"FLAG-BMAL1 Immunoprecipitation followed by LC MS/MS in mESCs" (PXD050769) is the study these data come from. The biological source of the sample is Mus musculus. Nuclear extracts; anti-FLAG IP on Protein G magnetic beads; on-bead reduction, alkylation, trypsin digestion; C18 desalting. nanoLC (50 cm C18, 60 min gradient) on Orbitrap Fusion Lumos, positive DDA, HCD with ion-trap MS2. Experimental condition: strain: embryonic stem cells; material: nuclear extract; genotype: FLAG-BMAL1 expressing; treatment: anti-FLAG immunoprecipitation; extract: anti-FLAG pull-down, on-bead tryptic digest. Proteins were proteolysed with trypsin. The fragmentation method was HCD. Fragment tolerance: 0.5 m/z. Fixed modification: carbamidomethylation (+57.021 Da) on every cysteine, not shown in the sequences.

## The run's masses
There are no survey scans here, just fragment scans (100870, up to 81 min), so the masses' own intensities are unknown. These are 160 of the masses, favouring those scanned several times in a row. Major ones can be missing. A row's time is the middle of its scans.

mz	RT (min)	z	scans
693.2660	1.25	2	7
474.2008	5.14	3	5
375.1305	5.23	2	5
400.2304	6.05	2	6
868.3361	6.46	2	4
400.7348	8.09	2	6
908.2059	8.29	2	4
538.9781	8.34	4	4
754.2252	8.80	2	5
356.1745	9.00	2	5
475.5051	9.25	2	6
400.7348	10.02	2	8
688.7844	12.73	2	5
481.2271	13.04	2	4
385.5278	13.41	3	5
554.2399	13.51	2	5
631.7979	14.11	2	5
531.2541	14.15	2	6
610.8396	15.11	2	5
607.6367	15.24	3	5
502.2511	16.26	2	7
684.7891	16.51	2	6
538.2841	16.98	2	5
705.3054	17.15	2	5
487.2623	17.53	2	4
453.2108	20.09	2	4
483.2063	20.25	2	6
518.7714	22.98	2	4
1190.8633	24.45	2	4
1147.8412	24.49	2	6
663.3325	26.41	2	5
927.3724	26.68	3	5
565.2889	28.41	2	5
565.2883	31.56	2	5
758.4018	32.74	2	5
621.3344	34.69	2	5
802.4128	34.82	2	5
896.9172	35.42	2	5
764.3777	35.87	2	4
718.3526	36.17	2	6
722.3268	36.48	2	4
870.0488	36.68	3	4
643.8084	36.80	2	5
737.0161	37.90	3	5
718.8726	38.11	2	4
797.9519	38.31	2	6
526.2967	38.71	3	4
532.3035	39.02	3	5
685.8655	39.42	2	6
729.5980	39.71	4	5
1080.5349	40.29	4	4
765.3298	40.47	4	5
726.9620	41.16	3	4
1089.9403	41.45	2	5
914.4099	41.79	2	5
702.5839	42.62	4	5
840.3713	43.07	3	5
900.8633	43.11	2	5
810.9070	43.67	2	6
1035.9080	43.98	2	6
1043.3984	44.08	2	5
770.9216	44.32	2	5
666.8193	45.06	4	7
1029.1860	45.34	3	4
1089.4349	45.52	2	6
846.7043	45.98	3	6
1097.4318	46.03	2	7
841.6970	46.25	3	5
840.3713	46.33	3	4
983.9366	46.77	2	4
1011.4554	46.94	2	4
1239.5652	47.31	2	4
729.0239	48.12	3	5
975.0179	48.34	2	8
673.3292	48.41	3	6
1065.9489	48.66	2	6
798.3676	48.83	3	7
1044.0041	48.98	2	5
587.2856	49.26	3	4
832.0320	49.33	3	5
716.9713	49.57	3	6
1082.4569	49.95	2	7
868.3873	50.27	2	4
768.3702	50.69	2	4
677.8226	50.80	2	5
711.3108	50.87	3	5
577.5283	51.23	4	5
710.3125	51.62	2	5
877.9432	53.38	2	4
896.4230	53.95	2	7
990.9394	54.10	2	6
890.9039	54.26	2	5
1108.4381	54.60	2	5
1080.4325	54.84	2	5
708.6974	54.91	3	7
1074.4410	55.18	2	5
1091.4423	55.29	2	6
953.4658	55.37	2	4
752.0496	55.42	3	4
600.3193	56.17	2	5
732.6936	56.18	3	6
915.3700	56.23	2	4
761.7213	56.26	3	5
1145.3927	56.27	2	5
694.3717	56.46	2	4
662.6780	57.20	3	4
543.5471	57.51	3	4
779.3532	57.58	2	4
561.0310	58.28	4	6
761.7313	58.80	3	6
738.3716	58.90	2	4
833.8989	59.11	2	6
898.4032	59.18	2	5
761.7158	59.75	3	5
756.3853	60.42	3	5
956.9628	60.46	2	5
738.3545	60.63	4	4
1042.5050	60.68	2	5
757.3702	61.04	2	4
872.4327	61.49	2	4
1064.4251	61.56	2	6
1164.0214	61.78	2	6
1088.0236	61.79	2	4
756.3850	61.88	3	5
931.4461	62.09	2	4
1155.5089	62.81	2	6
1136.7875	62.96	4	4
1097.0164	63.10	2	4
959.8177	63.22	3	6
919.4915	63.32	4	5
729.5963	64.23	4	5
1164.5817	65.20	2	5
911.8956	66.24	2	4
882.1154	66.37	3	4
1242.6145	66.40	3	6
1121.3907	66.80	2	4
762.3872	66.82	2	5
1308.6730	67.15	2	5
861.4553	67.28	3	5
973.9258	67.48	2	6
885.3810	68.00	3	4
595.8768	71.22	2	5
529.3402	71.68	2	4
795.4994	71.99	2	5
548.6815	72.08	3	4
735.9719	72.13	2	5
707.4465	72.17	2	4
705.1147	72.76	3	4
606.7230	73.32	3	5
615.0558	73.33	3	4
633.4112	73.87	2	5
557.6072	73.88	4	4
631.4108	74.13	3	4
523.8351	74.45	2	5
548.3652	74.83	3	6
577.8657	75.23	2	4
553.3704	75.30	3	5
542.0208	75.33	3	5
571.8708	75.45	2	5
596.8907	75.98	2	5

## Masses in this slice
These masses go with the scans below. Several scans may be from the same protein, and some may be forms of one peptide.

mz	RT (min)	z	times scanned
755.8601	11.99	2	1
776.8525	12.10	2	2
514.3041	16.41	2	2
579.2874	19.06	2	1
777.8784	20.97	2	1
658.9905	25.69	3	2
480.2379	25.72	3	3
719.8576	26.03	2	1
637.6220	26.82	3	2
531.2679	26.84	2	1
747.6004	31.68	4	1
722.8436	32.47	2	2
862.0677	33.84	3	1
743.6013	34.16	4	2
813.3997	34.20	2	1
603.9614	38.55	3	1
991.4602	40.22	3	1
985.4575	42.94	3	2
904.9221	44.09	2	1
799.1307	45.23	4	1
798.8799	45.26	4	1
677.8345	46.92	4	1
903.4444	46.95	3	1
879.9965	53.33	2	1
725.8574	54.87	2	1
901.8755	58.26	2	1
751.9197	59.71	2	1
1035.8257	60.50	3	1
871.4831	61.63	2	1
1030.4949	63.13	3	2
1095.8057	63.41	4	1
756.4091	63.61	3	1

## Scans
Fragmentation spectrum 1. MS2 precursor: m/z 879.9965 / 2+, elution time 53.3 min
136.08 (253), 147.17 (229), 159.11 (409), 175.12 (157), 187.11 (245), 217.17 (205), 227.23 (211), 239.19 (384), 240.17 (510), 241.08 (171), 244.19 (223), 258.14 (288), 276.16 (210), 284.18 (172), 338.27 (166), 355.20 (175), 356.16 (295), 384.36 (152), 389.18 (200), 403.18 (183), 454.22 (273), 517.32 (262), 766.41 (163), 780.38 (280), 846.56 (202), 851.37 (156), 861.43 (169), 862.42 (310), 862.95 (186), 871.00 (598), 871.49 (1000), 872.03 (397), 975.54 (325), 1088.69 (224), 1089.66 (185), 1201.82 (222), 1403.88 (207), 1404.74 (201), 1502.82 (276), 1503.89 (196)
Best candidate: QKVDSLLESLEKIEK
Conf.: 99%
Annotated peaks: 147.17 y1; 239.19 b2-H2O; 240.17 b2-NH3; 258.14 y2-H2O; 276.16 y2; 338.27 b3-H2O; 356.16 b3; 389.18 y3; 454.22 b4-NH3; 517.32 y4; 766.41 b7-H2O; 846.56 y7; 871.00 prec-H2O 2+; 975.54 y8; 1088.69 y9; 1089.66 y9 isotope; 1201.82 y10; 1403.88 y12; 1404.74 y12 isotope; 1502.82 y13; 1503.89 y13 isotope

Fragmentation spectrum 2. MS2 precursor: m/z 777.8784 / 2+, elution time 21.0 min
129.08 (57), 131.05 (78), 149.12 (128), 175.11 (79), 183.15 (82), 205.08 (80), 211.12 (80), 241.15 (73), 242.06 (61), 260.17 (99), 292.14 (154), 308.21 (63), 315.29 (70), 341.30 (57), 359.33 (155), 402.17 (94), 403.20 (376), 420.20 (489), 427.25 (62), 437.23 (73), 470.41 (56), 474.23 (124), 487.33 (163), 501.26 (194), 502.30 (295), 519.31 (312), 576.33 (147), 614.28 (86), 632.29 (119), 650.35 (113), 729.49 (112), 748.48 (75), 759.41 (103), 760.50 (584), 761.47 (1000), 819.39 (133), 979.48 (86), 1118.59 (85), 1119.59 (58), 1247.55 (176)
Best candidate: PPIEGNQAGDTAASAR
Conf.: 99%
Annotated peaks: 175.11 y1; 308.21 b3; 315.29 y3-H2O; 437.23 b4; 474.23 y10 2+; 576.33 y6; 729.49 y15 2+; 748.48 y8; 819.39 y9; 979.48 b10; 1118.59 y12; 1119.59 y12 isotope; 1247.55 y13

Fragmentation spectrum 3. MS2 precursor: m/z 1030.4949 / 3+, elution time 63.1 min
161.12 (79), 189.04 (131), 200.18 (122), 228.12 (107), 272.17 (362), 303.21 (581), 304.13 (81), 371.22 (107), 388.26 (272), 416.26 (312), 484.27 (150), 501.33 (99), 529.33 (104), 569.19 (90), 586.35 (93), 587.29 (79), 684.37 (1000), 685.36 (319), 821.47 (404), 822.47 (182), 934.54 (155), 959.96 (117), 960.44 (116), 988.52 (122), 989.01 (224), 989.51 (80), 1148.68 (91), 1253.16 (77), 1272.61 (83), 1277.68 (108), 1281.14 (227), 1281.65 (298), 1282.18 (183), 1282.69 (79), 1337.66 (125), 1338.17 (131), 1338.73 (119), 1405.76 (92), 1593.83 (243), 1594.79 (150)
Best candidate: GMNLLGGDENLGPEVGMQETLLHPGEEPR
Conf.: 99%
Annotated peaks: 161.12 a2; 189.04 b2; 272.17 y2; 303.21 b3; 388.26 a4; 416.26 b4; 501.33 a5 or b10 2+; 529.33 b5; 586.35 b6; 684.37 y6; 685.36 y6 isotope; 821.47 y7; 822.47 y7 isotope; 934.54 y8; 959.96 y17 2+; 988.52 y18 2+; 1148.68 y10; 1277.68 y11; 1337.66 y25 2+; 1405.76 y12; 1593.83 y14; 1594.79 y14 isotope

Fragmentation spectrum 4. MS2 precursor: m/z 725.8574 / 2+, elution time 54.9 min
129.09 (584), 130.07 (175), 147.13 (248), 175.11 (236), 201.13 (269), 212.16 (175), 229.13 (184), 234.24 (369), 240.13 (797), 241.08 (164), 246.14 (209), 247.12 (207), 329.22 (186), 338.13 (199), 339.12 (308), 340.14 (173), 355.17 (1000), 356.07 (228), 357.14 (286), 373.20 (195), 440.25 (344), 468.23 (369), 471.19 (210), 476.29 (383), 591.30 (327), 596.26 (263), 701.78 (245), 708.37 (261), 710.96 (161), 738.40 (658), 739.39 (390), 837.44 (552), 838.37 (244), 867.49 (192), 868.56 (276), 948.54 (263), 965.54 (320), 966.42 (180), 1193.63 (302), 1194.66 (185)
Best candidate: EQDLQVFDLESK
Conf.: 99%
Annotated peaks: 129.09 y1-H2O; 147.13 y1; 234.24 y2; 240.13 b2-H2O; 355.17 b3-H2O; 373.20 b3; 468.23 b4-H2O; 476.29 y4; 591.30 y5; 596.26 b5-H2O; 738.40 y6; 739.39 y6 isotope; 837.44 y7; 838.37 y7 isotope; 948.54 y8-NH3; 965.54 y8; 966.42 y8 isotope; 1193.63 y10; 1194.66 y10 isotope

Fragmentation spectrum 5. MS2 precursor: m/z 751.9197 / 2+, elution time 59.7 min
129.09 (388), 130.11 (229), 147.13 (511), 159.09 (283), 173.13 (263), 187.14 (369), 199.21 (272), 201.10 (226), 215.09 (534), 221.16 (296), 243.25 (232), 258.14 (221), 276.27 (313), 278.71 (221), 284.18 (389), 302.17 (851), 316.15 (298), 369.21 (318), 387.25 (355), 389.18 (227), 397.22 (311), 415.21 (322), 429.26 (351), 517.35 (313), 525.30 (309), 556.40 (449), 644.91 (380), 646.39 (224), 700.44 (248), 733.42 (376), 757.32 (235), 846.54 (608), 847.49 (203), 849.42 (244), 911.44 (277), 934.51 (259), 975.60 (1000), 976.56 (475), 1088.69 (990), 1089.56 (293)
Relative to scan 1, this peptide measures about 256.15 Da lighter. The peaks in common include that scan's y1, y2, y3, y4, y7, y8 and y9.
Best candidate: VDSLLESLEKIEK
Conf.: 99%
Annotated peaks: 129.09 y1-H2O; 147.13 y1; 187.14 a2; 215.09 b2; 258.14 y2-H2O; 276.27 y2; 284.18 b3-H2O; 302.17 b3; 387.25 a4; 389.18 y3; 397.22 b4-H2O; 415.21 b4; 517.35 y4; 644.91 y11 2+; 646.39 y5; 846.54 y7; 847.49 y7 isotope; 975.60 y8; 976.56 y8 isotope; 1088.69 y9; 1089.56 y9 isotope

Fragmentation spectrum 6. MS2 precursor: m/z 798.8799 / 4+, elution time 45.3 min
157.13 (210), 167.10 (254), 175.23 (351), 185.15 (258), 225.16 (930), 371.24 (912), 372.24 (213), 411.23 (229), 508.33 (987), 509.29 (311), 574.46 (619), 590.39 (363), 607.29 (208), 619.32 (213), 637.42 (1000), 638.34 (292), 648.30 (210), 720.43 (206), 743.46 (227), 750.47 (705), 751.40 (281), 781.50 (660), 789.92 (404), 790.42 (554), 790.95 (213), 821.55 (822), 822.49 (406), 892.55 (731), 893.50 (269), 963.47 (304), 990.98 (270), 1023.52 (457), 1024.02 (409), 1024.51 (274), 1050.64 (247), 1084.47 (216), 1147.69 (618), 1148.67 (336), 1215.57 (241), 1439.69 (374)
Best candidate: SHHDGNLESDSFLKFDSEPSAAALEHPVR
Conf.: 99%
Annotated peaks: 157.13 y1-H2O; 175.23 y1; 225.16 b2; 371.24 y3; 372.24 y3 isotope; 411.23 y7 2+; 508.33 y4; 509.29 y4 isotope; 574.46 y11 2+; 590.39 b11 2+; 619.32 y5-H2O; 637.42 y5; 638.34 y5 isotope; 648.30 b6; 720.43 b13 2+; 743.46 b7-H2O; 750.47 y6; 751.40 y6 isotope; 821.55 y7; 822.49 y7 isotope; 892.55 y8; 893.50 y8 isotope; 963.47 y9; 1023.52 b18 2+; 1050.64 y10; 1147.69 y11; 1148.67 y11 isotope; 1439.69 b13

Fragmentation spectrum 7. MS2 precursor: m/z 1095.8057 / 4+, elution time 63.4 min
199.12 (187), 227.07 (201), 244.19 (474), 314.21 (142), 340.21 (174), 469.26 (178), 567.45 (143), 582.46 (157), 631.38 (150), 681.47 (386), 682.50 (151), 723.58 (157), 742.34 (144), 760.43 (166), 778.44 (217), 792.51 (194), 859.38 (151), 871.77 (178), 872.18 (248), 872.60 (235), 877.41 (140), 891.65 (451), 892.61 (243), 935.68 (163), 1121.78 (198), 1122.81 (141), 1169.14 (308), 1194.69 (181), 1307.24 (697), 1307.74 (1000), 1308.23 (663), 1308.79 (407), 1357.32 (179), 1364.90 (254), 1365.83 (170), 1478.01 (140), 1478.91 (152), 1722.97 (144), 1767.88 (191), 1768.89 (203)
Best candidate: ESSEDTEVPLPNKEIVPESGYSASIDEINEADLVRPLLPK
Conf.: 90%
Annotated peaks: 199.12 b2-H2O; 244.19 y2; 340.21 y3-NH3; 567.45 y5; 723.58 y6; 778.44 b14 2+ or b7; 859.38 b8-H2O; 872.18 y24 3+; 877.41 b8; 935.68 y8; 1121.78 y10; 1122.81 y10 isotope; 1307.24 y24 2+; 1364.90 y12; 1365.83 y12 isotope; 1478.01 y13 or y27 2+; 1767.88 b16; 1768.89 b16 isotope

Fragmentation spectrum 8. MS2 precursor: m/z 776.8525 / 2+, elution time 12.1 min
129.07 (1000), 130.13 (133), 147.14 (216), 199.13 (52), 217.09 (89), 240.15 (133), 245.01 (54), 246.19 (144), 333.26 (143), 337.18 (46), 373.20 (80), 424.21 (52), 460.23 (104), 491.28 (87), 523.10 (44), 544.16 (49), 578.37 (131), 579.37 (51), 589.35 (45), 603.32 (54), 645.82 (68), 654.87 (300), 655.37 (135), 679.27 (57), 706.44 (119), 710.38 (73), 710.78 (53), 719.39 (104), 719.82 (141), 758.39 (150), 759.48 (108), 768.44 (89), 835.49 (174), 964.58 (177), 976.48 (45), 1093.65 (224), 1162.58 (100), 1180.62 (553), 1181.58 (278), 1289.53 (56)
Best candidate: N[Deamidated]EKSEEEQSSASVK
Conf.: 98%
Annotated peaks: 129.07 y1-H2O; 147.14 y1; 217.09 a2; 245.01 b2; 246.19 y2; 333.26 y3; 373.20 b3; 424.21 b7 2+; 460.23 b4; 491.28 y5; 578.37 y6; 579.37 y6 isotope; 589.35 b5; 654.87 y12 2+; 706.44 y7; 710.38 y13-H2O 2+; 719.82 y13 2+; 835.49 y8; 964.58 y9; 1093.65 y10; 1162.58 y11-H2O; 1180.62 y11; 1181.58 y11 isotope; 1289.53 b12-H2O

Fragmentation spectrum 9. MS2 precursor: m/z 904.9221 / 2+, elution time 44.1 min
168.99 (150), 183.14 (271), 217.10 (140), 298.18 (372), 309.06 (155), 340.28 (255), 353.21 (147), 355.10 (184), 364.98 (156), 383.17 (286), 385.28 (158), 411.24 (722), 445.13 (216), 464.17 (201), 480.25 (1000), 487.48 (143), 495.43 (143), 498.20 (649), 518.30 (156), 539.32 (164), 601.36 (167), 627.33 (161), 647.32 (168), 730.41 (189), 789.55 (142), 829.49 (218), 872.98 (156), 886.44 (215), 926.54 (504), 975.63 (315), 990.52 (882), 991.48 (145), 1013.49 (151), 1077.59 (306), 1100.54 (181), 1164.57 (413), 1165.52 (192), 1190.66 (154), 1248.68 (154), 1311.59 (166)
Best candidate: [Gln->pyro-Glu]-QADLSFSSPVEM[Oxidation]KNEK
Conf.: 99%
Annotated peaks: 183.14 b2; 298.18 b3; 383.17 a4; 411.24 b4; 480.25 b5-H2O; 498.20 b5; 518.30 y4; 539.32 y9 2+; 627.33 b6-H2O; 647.32 y5-H2O or y11-H2O 2+; 990.52 y8; 991.48 y8 isotope; 1077.59 y9; 1164.57 y10; 1165.52 y10 isotope; 1311.59 y11

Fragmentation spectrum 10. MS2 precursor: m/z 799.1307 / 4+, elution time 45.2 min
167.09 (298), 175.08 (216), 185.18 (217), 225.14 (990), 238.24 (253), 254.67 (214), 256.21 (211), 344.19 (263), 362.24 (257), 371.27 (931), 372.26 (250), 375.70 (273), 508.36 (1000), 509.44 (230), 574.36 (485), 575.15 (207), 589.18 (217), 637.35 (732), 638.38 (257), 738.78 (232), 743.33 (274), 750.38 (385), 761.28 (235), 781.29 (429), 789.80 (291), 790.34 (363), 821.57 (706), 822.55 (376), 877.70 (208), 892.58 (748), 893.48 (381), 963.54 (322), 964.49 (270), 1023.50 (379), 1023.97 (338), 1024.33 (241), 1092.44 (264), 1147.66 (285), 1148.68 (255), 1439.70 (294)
Best candidate: SHHDGNLESDSFLKFDSEPSAAALEHPVR as its M+1 isotope
Conf.: 99%
Annotated peaks: 175.08 y1; 225.14 b2; 254.67 y4 2+; 256.21 y2-H2O; 344.19 b3-H2O; 362.24 b3; 371.27 y3; 372.26 y3 isotope; 375.70 y6 2+; 508.36 y4; 509.44 y4 isotope; 574.36 y11 2+; 637.35 y5; 638.38 y5 isotope; 743.33 b7-H2O; 750.38 y6; 761.28 b7; 821.57 y7; 822.55 y7 isotope; 877.70 y16 2+; 892.58 y8; 893.48 y8 isotope; 963.54 y9; 1023.50 b18 2+; 1092.44 b10; 1147.66 y11; 1148.68 y11 isotope; 1439.70 b13

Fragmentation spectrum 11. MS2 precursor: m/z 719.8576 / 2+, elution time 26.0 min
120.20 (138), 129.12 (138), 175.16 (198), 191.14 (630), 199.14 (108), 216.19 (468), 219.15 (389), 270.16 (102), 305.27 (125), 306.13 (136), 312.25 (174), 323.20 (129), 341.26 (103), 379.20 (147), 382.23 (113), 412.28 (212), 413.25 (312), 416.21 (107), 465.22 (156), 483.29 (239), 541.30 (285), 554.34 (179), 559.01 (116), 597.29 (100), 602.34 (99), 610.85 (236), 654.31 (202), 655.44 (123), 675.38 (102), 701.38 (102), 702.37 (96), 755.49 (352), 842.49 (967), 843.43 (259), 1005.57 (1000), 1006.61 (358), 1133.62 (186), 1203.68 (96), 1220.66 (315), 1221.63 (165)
Best candidate: AFSQYSTLQTHR
Conf.: 99%
Annotated peaks: 120.20 imm(F); 175.16 y1; 191.14 a2; 219.15 b2; 306.13 b3; 312.25 y2; 413.25 y3; 416.21 b4-H2O; 541.30 y4; 597.29 b5; 610.85 y10 2+; 654.31 y5; 675.38 y11-H2O 2+; 755.49 y6; 842.49 y7; 843.43 y7 isotope; 1005.57 y8; 1006.61 y8 isotope; 1133.62 y9; 1203.68 y10-NH3; 1220.66 y10; 1221.63 y10 isotope

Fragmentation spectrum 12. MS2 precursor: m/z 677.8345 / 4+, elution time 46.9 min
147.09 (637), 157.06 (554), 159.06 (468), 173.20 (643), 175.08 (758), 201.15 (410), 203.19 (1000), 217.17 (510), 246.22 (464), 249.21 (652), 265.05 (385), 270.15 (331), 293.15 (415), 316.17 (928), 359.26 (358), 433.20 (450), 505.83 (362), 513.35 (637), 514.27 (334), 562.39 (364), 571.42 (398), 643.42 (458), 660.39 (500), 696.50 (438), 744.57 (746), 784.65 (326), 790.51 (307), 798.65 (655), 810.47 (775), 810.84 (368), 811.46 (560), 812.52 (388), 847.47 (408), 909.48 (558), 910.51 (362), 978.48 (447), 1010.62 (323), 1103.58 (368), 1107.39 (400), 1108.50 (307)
Best candidate: SDLYENEYDRNADLTVNSHLIVK
Conf.: 99%
Annotated peaks: 147.09 y1; 175.08 a2; 203.19 b2; 246.22 y2; 316.17 b3; 359.26 y3; 505.83 y9 2+; 562.39 y10 2+; 643.42 b10 2+; 696.50 y6; 790.51 y14 2+; 798.65 y20 3+; 810.47 y7; 909.48 y8; 910.51 y8 isotope; 1010.62 y9

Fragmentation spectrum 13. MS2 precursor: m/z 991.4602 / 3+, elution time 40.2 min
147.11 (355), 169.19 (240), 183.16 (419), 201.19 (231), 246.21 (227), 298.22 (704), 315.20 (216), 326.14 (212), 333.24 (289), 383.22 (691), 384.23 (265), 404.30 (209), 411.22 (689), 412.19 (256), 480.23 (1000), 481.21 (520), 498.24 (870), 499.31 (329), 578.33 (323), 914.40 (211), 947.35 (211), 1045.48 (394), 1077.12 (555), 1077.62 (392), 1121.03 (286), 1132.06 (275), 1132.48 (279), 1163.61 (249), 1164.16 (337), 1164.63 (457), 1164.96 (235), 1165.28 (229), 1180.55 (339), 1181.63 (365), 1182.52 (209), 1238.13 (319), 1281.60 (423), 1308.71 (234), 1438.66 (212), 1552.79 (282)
Best candidate: Q[Deamidated]ADLSFSSPVEMKNEKSEEEQSSASVK
Conf.: 40%
Alternative assignments: QADLSFSSPVEMKN[Deamidated]EKSEEEQSSASVK [30%]; QADLSFSSPVEMKNEKSEEEQ[Deamidated]SSASVK [5%]
Localization is not certain.
Annotated peaks, taking the likeliest candidate: 147.11 y1; 183.16 b2-H2O; 201.19 b2; 246.21 y2; 315.20 y3-H2O; 333.24 y3; 404.30 y4; 411.22 b4-H2O; 480.23 y13 3+; 498.24 b5-H2O; 499.31 b5-H2O isotope; 578.33 y6; 947.35 y9-NH3; 1163.61 y11-NH3; 1180.55 y11; 1308.71 y12

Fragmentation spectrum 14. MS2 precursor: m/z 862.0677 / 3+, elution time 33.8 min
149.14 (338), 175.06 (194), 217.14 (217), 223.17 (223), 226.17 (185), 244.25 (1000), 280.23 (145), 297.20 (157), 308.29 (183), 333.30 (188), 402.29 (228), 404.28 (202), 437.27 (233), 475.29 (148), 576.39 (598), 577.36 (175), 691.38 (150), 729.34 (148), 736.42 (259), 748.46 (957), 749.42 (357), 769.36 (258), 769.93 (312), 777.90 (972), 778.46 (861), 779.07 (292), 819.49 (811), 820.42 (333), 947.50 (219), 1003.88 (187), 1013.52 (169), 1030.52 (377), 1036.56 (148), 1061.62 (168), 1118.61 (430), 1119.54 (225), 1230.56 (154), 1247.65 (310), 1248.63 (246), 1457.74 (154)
Relative to scan 2, the neutral mass is about 1029.44 Da heavier. The peaks in common include scan 2's y1, y6, y8, y9, y12, y13 and y15 2+.
Best candidate: SEGQLNGETNPPIEGNQAGDTAASAR
Conf.: 99%
Annotated peaks: 175.06 y1; 217.14 b2; 333.30 y3; 402.29 b4; 404.28 y4; 475.29 y5; 576.39 y6; 577.36 y6 isotope; 691.38 y7; 729.34 y15 2+; 748.46 y8; 749.42 y8 isotope; 777.90 y16 2+; 819.49 y9; 820.42 y9 isotope; 947.50 y10; 1013.52 b10-NH3; 1030.52 b10; 1061.62 y11; 1118.61 y12; 1119.54 y12 isotope; 1230.56 y13-NH3; 1247.65 y13; 1248.63 y13 isotope; 1457.74 y15

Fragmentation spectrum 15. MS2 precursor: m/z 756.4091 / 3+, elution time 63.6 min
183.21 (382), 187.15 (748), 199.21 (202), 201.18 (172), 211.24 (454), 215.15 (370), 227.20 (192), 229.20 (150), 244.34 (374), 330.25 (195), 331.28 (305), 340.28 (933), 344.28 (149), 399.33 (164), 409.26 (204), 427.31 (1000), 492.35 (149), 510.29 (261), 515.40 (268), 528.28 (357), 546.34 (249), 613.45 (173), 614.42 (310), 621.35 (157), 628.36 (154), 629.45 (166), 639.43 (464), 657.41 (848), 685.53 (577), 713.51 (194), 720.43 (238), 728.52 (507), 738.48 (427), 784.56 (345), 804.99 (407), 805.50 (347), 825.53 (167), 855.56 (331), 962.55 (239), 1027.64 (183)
Best candidate: DVEDSLPIKESAQAVAVALSPK
Conf.: 99%
Annotated peaks: 187.15 a2; 215.15 b2; 227.20 y2-NH3; 244.34 y2; 330.25 b6 2+; 331.28 y3; 344.28 b3; 492.35 y10 2+; 515.40 y5; 528.28 b5-H2O or y11 2+; 546.34 b5; 614.42 y6; 685.53 y7; 784.56 y8; 804.99 y16 2+; 855.56 y9; 962.55 y19 2+

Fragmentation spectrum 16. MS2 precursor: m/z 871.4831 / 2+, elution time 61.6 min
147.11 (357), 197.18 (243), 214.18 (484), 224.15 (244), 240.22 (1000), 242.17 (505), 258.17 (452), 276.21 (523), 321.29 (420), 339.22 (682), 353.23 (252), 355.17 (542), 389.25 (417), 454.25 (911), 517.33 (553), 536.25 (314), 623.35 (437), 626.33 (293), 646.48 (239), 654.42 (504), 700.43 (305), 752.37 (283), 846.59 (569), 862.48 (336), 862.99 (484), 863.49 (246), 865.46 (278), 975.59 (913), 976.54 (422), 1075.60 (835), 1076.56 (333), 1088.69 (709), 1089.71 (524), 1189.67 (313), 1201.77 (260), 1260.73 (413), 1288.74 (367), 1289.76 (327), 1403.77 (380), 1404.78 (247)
Relative to scan 1, the neutral mass is about 17.03 Da lighter. Shared peaks include that scan's y2, y3, y4, y7, y8, y9, y10 and y12. Shifted by that mass: scan 1's b3 to 339.22.
Best candidate: [Gln->pyro-Glu]-QKVDSLLESLEKIEK
Conf.: 99%
Annotated peaks: 147.11 y1; 240.22 b2; 276.21 y2; 321.29 b3-H2O; 339.22 b3; 389.25 y3; 454.25 b4; 517.33 y4; 626.33 a6; 646.48 y5; 654.42 b6; 752.37 y13 2+; 846.59 y7; 862.48 prec-H2O 2+; 975.59 y8; 976.54 y8 isotope; 1088.69 y9; 1089.71 y9 isotope; 1201.77 y10; 1288.74 y11; 1289.76 y11 isotope; 1403.77 y12; 1404.78 y12 isotope

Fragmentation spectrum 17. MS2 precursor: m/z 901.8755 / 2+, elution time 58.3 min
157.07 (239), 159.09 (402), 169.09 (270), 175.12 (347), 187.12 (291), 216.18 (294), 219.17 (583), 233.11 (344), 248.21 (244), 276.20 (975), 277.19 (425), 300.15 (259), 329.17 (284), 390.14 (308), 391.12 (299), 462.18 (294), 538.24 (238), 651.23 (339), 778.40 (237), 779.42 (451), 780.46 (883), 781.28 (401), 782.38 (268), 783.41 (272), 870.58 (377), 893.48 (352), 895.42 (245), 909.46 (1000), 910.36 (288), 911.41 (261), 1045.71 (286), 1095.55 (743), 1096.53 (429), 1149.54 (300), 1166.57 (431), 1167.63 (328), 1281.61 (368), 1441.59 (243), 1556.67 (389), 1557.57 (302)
Best candidate: VFDCDAWEENFSQR
Conf.: 99%
Annotated peaks: 157.07 y1-H2O; 159.09 imm(W); 175.12 y1; 219.17 a2; 390.14 y3; 651.23 y5; 780.46 y6; 781.28 y6 isotope; 909.46 y7; 910.36 y7 isotope; 1095.55 y8; 1096.53 y8 isotope; 1149.54 y9-NH3; 1166.57 y9; 1167.63 y9 isotope; 1281.61 y10; 1441.59 y11; 1556.67 y12; 1557.57 y12 isotope

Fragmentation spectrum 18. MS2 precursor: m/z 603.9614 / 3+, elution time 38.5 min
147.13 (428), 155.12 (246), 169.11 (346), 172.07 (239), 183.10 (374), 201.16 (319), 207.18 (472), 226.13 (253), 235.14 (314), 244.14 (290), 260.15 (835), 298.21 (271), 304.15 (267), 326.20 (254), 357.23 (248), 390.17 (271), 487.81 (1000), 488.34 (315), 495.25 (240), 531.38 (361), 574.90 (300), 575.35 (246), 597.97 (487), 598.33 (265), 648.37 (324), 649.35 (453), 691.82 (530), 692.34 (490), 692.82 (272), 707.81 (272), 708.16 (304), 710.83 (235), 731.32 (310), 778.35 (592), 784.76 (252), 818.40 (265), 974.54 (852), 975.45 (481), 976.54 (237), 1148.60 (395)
Best candidate: QADLSFSSPVEMKNEK
Conf.: 99%
Annotated peaks: 147.13 y1; 172.07 a2; 183.10 b2-NH3; 298.21 b3-NH3; 390.17 y3; 487.81 y8 2+; 531.38 y9 2+; 574.90 y10 2+; 597.97 prec-H2O 3+; 648.37 y11 2+; 649.35 y5; 691.82 y12 2+; 710.83 b13 2+; 731.32 b7-H2O; 778.35 y6; 818.40 b8-H2O; 974.54 y8; 975.45 y8 isotope; 1148.60 y10

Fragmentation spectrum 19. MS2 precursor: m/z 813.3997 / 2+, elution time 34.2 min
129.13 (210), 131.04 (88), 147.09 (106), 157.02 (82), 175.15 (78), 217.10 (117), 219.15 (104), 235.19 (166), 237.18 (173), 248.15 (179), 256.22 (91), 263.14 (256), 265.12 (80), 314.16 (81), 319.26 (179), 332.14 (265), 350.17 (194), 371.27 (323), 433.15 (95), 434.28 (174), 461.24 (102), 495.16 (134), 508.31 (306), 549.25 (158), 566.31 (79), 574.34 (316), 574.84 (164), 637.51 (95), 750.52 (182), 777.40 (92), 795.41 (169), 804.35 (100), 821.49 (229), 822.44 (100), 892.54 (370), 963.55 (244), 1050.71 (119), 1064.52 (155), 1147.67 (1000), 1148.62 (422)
Compared with scan 6, the neutral mass is about 1566.71 Da lighter. Shared peaks include scan 6's y5, y6, y7, y8, y9, y10, y11 and y11 2+.
Best candidate: FDSEPSAAALEHPVR
Conf.: 99%
Annotated peaks: 175.15 y1; 235.19 a2; 256.22 y2-H2O; 263.14 b2; 332.14 b3-H2O; 350.17 b3; 371.27 y3; 461.24 b4-H2O; 508.31 y4; 574.34 y11 2+; 637.51 y5; 750.52 y6; 777.40 a8; 804.35 prec-H2O 2+; 821.49 y7; 822.44 y7 isotope; 892.54 y8; 963.55 y9; 1050.71 y10; 1147.67 y11; 1148.62 y11 isotope

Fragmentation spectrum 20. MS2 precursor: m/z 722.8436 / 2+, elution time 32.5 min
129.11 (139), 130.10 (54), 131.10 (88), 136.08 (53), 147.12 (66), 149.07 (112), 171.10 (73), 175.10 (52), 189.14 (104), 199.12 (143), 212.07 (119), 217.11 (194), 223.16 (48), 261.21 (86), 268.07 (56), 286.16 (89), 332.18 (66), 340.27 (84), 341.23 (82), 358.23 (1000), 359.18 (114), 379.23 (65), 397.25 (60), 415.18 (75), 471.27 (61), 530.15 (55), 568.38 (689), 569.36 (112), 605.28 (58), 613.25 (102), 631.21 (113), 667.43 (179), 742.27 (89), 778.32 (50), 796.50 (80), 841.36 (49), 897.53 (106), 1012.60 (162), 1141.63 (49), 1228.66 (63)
Best candidate: ESSEDTEVPLPNK
Conf.: 99%
Annotated peaks: 129.11 y1-H2O; 147.12 y1; 189.14 a2; 199.12 b2-H2O; 217.11 b2; 261.21 y2; 286.16 b3-H2O; 340.27 y3-H2O; 358.23 y3; 359.18 y3 isotope; 415.18 b4-H2O; 471.27 y4; 530.15 b5-H2O; 568.38 y5; 569.36 y5 isotope; 631.21 b6-H2O; 667.43 y6; 778.32 b7; 796.50 y7; 897.53 y8; 1012.60 y9; 1141.63 y10; 1228.66 y11

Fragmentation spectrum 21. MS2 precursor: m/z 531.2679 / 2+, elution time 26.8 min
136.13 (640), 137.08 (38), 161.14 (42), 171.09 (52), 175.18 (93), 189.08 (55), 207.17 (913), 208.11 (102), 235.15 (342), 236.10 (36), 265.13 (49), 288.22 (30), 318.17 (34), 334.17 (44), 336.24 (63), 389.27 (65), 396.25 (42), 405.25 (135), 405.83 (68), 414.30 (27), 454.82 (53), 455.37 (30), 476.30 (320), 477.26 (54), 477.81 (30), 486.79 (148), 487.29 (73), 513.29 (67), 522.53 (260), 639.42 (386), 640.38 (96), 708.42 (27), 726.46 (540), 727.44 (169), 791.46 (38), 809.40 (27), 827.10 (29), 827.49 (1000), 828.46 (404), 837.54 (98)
Best candidate: AYTSYSTLR
Conf.: 99%
Annotated peaks: 136.13 imm(Y); 175.18 y1; 207.17 a2; 235.15 b2; 288.22 y2; 318.17 b3-H2O; 336.24 b3; 389.27 y3; 405.25 b4-H2O; 414.30 y7 2+; 476.30 y4; 477.26 y4 isotope; 486.79 y8-H2O 2+; 522.53 prec-H2O 2+; 639.42 y5; 640.38 y5 isotope; 708.42 y6-H2O; 726.46 y6; 727.44 y6 isotope; 809.40 y7-H2O; 827.49 y7; 828.46 y7 isotope

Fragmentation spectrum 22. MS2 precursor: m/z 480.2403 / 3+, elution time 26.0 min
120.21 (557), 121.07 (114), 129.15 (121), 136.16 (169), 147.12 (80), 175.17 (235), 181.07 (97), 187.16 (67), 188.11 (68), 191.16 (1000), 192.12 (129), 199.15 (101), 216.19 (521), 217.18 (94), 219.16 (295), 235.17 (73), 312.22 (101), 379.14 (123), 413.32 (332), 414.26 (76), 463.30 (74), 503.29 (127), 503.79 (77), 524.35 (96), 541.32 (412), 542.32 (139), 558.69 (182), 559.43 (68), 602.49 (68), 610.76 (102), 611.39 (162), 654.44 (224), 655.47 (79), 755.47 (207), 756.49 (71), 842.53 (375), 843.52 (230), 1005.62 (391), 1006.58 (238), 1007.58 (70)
The same neutral mass as scan 11, at another charge and at about the same time. Shared peaks include that scan's y2, y3, y4, y5, y6, y7, y8 and y10 2+.
Best candidate: AFSQYSTLQTHR
Conf.: 99%
Annotated peaks: 120.21 imm(F); 136.16 imm(Y); 175.17 y1; 191.16 a2; 219.16 b2; 312.22 y2; 413.32 y3; 414.26 y3 isotope; 503.29 y8 2+; 524.35 y4-NH3; 541.32 y4; 542.32 y4 isotope; 610.76 y10 2+; 654.44 y5; 655.47 y5 isotope; 755.47 y6; 756.49 y6 isotope; 842.53 y7; 843.52 y7 isotope; 1005.62 y8; 1006.58 y8 isotope

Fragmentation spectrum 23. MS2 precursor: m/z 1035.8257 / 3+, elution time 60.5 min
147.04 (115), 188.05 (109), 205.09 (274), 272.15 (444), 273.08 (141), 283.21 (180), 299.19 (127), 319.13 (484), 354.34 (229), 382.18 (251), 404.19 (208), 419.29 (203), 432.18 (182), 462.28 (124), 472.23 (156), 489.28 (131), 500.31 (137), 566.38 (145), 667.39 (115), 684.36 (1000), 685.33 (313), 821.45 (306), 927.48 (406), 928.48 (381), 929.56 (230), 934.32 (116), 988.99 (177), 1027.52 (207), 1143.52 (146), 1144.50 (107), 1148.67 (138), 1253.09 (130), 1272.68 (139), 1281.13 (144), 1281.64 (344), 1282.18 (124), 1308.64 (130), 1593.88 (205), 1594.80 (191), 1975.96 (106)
Compared with scan 3, this peptide measures about 15.99 Da heavier. Shared peaks include scan 3's y2, y6, y7, y8, y10 and y14. Shifted by that mass: scan 3's b2 to 205.09, b3 to 319.13, b4 to 432.18.
Best candidate: GM[Oxidation]NLLGGDENLGPEVGMQETLLHPGEEPR
Conf.: 90%
Annotated peaks: 188.05 b2-NH3; 205.09 b2; 272.15 y2; 319.13 b3; 404.19 a4; 432.18 b4; 667.39 y6-NH3; 684.36 y6; 685.33 y6 isotope; 821.45 y7; 934.32 y8; 1143.52 b22 2+; 1148.67 y10; 1281.13 y24 2+; 1593.88 y14; 1594.80 y14 isotope; 1975.96 y18

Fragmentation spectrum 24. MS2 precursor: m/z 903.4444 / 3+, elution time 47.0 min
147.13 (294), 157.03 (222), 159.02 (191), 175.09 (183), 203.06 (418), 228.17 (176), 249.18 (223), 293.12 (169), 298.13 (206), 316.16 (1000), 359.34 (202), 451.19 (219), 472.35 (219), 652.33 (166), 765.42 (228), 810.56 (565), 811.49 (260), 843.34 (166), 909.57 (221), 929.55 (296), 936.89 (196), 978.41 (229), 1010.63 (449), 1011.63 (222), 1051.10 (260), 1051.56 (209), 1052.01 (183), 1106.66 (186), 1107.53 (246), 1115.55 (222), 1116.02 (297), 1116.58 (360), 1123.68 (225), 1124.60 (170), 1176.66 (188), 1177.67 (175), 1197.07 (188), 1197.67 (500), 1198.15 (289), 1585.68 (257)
The same neutral mass as scan 12, at another charge and at about the same time. Recurring here: scan 12's b2, b3, y1, y3, y7, y8 and y9.
Best candidate: SDLYENEYDRNADLTVNSHLIVK
Conf.: 99%
Annotated peaks: 147.13 y1; 175.09 a2; 203.06 b2; 228.17 y2-H2O; 298.13 b3-H2O; 316.16 b3; 359.34 y3; 451.19 a4; 472.35 y4; 810.56 y7; 811.49 y7 isotope; 909.57 y8; 929.55 y16 2+; 1010.63 y9; 1011.63 y9 isotope; 1051.10 y18 2+; 1106.66 y10-NH3 or y19-H2O 2+; 1116.02 y19 2+; 1123.68 y10; 1124.60 y10 isotope; 1197.07 y20 2+; 1585.68 b13

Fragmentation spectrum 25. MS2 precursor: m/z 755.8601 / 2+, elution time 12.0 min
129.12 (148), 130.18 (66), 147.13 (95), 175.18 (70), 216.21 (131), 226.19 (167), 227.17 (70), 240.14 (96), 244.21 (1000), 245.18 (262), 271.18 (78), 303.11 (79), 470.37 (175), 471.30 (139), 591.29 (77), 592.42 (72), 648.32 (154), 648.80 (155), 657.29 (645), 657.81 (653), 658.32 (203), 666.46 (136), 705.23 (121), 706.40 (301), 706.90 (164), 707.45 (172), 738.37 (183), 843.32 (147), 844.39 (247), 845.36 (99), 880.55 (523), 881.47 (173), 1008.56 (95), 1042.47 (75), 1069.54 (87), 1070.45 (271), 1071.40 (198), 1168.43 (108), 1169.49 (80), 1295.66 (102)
Best candidate: SQSAEKPSEYTQR
Conf.: 90%
Annotated peaks: 175.18 y1; 216.21 b2; 648.80 y11 2+; 880.55 y7; 881.47 y7 isotope; 1008.56 y8; 1295.66 y11

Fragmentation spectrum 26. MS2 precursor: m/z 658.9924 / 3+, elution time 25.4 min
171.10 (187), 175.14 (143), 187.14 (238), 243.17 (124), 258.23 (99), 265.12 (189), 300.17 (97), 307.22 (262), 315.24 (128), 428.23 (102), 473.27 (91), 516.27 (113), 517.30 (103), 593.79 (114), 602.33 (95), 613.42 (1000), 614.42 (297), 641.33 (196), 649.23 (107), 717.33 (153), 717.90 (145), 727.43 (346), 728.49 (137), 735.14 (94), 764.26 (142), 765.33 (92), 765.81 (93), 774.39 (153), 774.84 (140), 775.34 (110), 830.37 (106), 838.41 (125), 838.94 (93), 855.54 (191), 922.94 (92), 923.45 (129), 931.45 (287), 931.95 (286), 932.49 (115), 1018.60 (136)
Best candidate: LGEQNTENAYKNPGGNLR
Conf.: 99%
Annotated peaks: 171.10 b2; 175.14 y1; 300.17 b3; 307.22 y6 2+; 428.23 b4; 516.27 y5; 602.33 y11 2+; 613.42 y6; 614.42 y6 isotope; 717.33 y13 2+; 727.43 y7; 728.49 y7 isotope; 774.39 y14 2+; 838.41 y15 2+ or y8-NH3; 855.54 y8; 931.45 y17 2+; 1018.60 y9

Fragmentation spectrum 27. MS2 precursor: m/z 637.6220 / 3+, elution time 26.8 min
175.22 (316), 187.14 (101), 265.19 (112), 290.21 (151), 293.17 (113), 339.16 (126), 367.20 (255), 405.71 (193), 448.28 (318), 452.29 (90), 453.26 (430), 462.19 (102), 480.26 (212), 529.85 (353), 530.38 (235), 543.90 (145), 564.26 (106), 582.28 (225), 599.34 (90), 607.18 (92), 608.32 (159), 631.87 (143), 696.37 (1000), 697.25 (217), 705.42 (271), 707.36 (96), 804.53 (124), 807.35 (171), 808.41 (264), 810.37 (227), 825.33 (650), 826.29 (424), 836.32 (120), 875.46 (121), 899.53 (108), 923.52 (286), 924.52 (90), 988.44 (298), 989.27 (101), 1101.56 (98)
Best candidate: DGGHLKSDLYENEYDR
Conf.: 99%
Annotated peaks: 175.22 y1; 290.21 y2; 339.16 a4; 367.20 b4; 405.71 b8 2+; 452.29 a5; 453.26 y3; 462.19 b9 2+ or b5-H2O; 480.26 b5; 543.90 b10 2+; 564.26 y4-H2O; 582.28 y4; 599.34 b11-H2O 2+ or y15 3+; 608.32 b6 or b11 2+; 631.87 prec-H2O 3+; 696.37 y5; 697.25 y5 isotope; 707.36 y11-H2O 2+; 807.35 y6-H2O; 808.41 y6-NH3; 810.37 b8; 825.33 y6; 826.29 y6 isotope; 923.52 b9; 924.52 b9 isotope; 988.44 y7; 989.27 y7 isotope; 1101.56 y8

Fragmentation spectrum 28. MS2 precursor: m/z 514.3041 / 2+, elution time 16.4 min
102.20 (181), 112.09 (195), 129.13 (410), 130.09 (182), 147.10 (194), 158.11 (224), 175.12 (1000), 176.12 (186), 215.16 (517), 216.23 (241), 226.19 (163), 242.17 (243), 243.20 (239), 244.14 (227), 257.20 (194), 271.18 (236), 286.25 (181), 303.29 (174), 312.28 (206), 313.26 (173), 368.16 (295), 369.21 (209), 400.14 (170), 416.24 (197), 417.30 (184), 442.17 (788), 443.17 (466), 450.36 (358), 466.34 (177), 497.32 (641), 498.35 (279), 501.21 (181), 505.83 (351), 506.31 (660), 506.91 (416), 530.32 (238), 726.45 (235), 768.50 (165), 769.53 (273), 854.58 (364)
Best candidate: QKQLLNQR
Conf.: 99%
Annotated peaks: 158.11 y1-NH3; 175.12 y1; 257.20 b2; 286.25 y2-NH3; 303.29 y2; 368.16 b3-NH3; 400.14 y3-NH3; 450.36 y7 2+; 530.32 y4

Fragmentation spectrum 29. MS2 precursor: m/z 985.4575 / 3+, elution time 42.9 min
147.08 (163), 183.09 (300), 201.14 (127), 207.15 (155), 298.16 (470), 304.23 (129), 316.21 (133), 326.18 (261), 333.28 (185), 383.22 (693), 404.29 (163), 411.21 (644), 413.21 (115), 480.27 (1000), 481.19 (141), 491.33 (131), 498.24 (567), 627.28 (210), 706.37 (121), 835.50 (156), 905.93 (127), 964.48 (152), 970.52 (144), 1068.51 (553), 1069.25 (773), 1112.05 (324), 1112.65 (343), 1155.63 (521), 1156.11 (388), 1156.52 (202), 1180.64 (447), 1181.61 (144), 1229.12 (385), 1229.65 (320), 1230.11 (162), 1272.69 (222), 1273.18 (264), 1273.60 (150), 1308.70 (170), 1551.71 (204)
Relative to scan 9, this peptide measures about 1145.52 Da heavier. Shared peaks include scan 9's b2, b3, b4 and b5. Moved by the same mass, divided by the ion's charge: scan 9's y9 2+ to 1112.05 (y20 2+ here).
Best candidate: [Gln->pyro-Glu]-QADLSFSSPVEMKNEKSEEEQSSASVK
Conf.: 99%
Annotated peaks: 147.08 y1; 183.09 b2; 298.16 b3; 316.21 y3-NH3; 333.28 y3; 383.22 a4; 404.29 y4; 411.21 b4; 480.27 b5-H2O or y13 3+; 491.33 y5; 498.24 b5; 627.28 b6-H2O; 706.37 y7; 835.50 y8; 905.93 y16 2+; 964.48 y9; 970.52 y17 2+; 1068.51 y19 2+; 1112.05 y20 2+; 1155.63 y21 2+; 1180.64 y11; 1181.61 y11 isotope; 1229.12 y22 2+; 1272.69 y23 2+; 1308.70 y12; 1551.71 y14

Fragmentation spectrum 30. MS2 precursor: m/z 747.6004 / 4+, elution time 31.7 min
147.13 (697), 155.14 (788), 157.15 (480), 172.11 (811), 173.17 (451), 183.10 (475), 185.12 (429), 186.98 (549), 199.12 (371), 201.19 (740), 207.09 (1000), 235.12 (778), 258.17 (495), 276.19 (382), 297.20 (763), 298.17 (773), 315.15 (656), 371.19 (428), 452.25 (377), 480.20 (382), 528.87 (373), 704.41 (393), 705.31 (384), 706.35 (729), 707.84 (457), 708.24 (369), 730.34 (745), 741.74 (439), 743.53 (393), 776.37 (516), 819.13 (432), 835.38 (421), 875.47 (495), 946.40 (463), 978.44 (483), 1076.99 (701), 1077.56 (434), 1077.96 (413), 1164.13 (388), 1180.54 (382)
Relative to scan 29, this peptide measures about 33.02 Da heavier. Shared peaks include scan 29's y1, y7, y8 and y11.
Best candidate: QADLSFSSPVEM[Oxidation]KNEKSEEEQSSASVK
Conf.: 90%
Annotated peaks: 147.13 y1; 172.11 a2; 315.15 b3; 480.20 y13 3+; 706.35 y7; 835.38 y8; 978.44 y17 2+; 1076.99 b19 2+ or y19 2+; 1180.54 y11

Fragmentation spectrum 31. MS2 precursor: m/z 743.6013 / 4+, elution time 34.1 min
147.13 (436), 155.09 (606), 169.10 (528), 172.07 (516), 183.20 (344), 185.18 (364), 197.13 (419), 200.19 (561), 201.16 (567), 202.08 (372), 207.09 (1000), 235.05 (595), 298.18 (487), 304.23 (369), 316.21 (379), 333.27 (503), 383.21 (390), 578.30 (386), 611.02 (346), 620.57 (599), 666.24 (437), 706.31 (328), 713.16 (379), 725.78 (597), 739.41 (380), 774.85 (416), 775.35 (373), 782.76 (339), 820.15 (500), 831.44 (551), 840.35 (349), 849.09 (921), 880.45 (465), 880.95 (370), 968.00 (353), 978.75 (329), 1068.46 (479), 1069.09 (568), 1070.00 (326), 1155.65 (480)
Against scan 29, the neutral mass is about 17.03 Da heavier. Recurring here: scan 29's y1, y3, y7, y19 2+ and y21 2+. Shifted by that mass: that scan's b2 to 200.19.
Best candidate: QADLSFSSPVEMKNEKSEEEQSSASVK
Conf.: 90%
Annotated peaks: 147.13 y1; 172.07 a2; 200.19 b2; 333.27 y3; 578.30 y6; 706.31 y7; 713.16 b19 3+ or y19 3+; 739.41 prec-H2O 4+; 820.15 y22 3+; 840.35 y15 2+; 849.09 y23 3+; 1068.46 y19 2+; 1155.65 y21 2+

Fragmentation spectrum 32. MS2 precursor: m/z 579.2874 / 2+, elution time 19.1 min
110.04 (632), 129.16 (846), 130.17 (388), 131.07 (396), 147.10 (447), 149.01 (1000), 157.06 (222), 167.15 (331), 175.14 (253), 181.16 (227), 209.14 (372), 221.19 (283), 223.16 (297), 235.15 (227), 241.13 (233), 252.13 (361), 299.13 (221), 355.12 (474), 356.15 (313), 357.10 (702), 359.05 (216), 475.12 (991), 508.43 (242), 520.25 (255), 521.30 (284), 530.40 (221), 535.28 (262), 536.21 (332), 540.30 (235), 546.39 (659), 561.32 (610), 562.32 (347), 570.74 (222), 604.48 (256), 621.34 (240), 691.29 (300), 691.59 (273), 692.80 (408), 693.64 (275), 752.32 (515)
Best candidate: [Gln->pyro-Glu]-QPEESESKLK
Conf.: 99%
Annotated peaks: 129.16 y1-H2O; 147.10 y1; 181.16 a2; 209.14 b2; 475.12 y4 or y8 2+; 536.21 b5-H2O; 604.48 y5; 691.29 y6

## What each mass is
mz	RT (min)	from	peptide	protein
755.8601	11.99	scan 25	SQSAEKPSEYTQR	Zfp808
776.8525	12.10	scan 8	N[Deamidated]EKSEEEQSSASVK	Hnrnpc
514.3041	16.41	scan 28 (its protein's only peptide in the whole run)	QKQLLNQR	Trim54 (rests on one peptide)
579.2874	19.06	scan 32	[Gln->pyro-Glu]-QPEESESKLK	Son
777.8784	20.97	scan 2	PPIEGNQAGDTAASAR	Son
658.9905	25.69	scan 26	LGEQNTENAYKNPGGNLR	Zfp617
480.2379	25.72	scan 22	AFSQYSTLQTHR	Zfp808
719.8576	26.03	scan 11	AFSQYSTLQTHR	Zfp808
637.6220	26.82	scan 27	DGGHLKSDLYENEYDR	Son
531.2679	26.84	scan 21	AYTSYSTLR	Zfp617
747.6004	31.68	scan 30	QADLSFSSPVEM[Oxidation]KNEKSEEEQSSASVK	Hnrnpc
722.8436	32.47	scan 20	ESSEDTEVPLPNK	Son
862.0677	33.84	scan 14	SEGQLNGETNPPIEGNQAGDTAASAR	Son
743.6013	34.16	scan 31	QADLSFSSPVEMKNEKSEEEQSSASVK	Hnrnpc
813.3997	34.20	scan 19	FDSEPSAAALEHPVR	Son
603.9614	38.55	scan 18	QADLSFSSPVEMKNEK	Hnrnpc
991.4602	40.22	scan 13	Q[Deamidated]ADLSFSSPVEMKNEKSEEEQSSASVK (only a guess)	Hnrnpc, if the peptide is right
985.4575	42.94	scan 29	[Gln->pyro-Glu]-QADLSFSSPVEMKNEKSEEEQSSASVK	Hnrnpc
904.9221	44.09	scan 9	[Gln->pyro-Glu]-QADLSFSSPVEM[Oxidation]KNEK	Hnrnpc
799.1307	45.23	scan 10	SHHDGNLESDSFLKFDSEPSAAALEHPVR as its M+1 isotope	Son
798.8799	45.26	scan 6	SHHDGNLESDSFLKFDSEPSAAALEHPVR	Son
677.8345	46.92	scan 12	SDLYENEYDRNADLTVNSHLIVK	Son
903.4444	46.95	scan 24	SDLYENEYDRNADLTVNSHLIVK	Son
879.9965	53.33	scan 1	QKVDSLLESLEKIEK	Hnrnpc
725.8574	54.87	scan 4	EQDLQVFDLESK	Znf655
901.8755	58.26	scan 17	VFDCDAWEENFSQR	Znf655
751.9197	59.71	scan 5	VDSLLESLEKIEK	Hnrnpc
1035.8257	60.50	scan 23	GM[Oxidation]NLLGGDENLGPEVGMQETLLHPGEEPR	Son
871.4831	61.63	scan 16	[Gln->pyro-Glu]-QKVDSLLESLEKIEK	Hnrnpc
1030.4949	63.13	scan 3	GMNLLGGDENLGPEVGMQETLLHPGEEPR	Son
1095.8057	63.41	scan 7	ESSEDTEVPLPNKEIVPESGYSASIDEINEADLVRPLLPK	Son
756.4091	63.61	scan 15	DVEDSLPIKESAQAVAVALSPK	Son

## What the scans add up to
- Scans 1, 5, 8, 9, 16, 18, 29, 30 and 31: 5 peptides of Heterogeneous nuclear ribonucleoproteins C1/C2 (Hnrnpc, Q9Z204). These scans cover residues 206-220 and 225-251 of its 313 residues. Scan 13 may belong here too.
- Scans 2, 3, 6, 7, 10, 12, 14, 15, 19, 20, 23, 24, 27 and 32: 11 peptides of Protein SON (Son, Q9QX47). These scans cover residues 29-54, 132-170, 1515-1572 and 1704-1765 of its 2444 residues.
- Scans 4 and 17: 2 peptides of Zinc finger protein 655 (Znf655, Q9CZP3). These scans cover residues 59-70 and 494-507 of its 541 residues.
- Scans 11, 22 and 25: 2 peptides of Predicted gene, EG630579 (Zfp808, Q6P8L0). These scans cover residues 68-80 and 281-292 of its 753 residues.
- Scans 21 and 26: 2 peptides of Zinc finger protein s11-6 (Zfp617, Q9Z2X6). These scans cover residues 47-64 and 231-239 of its 587 residues.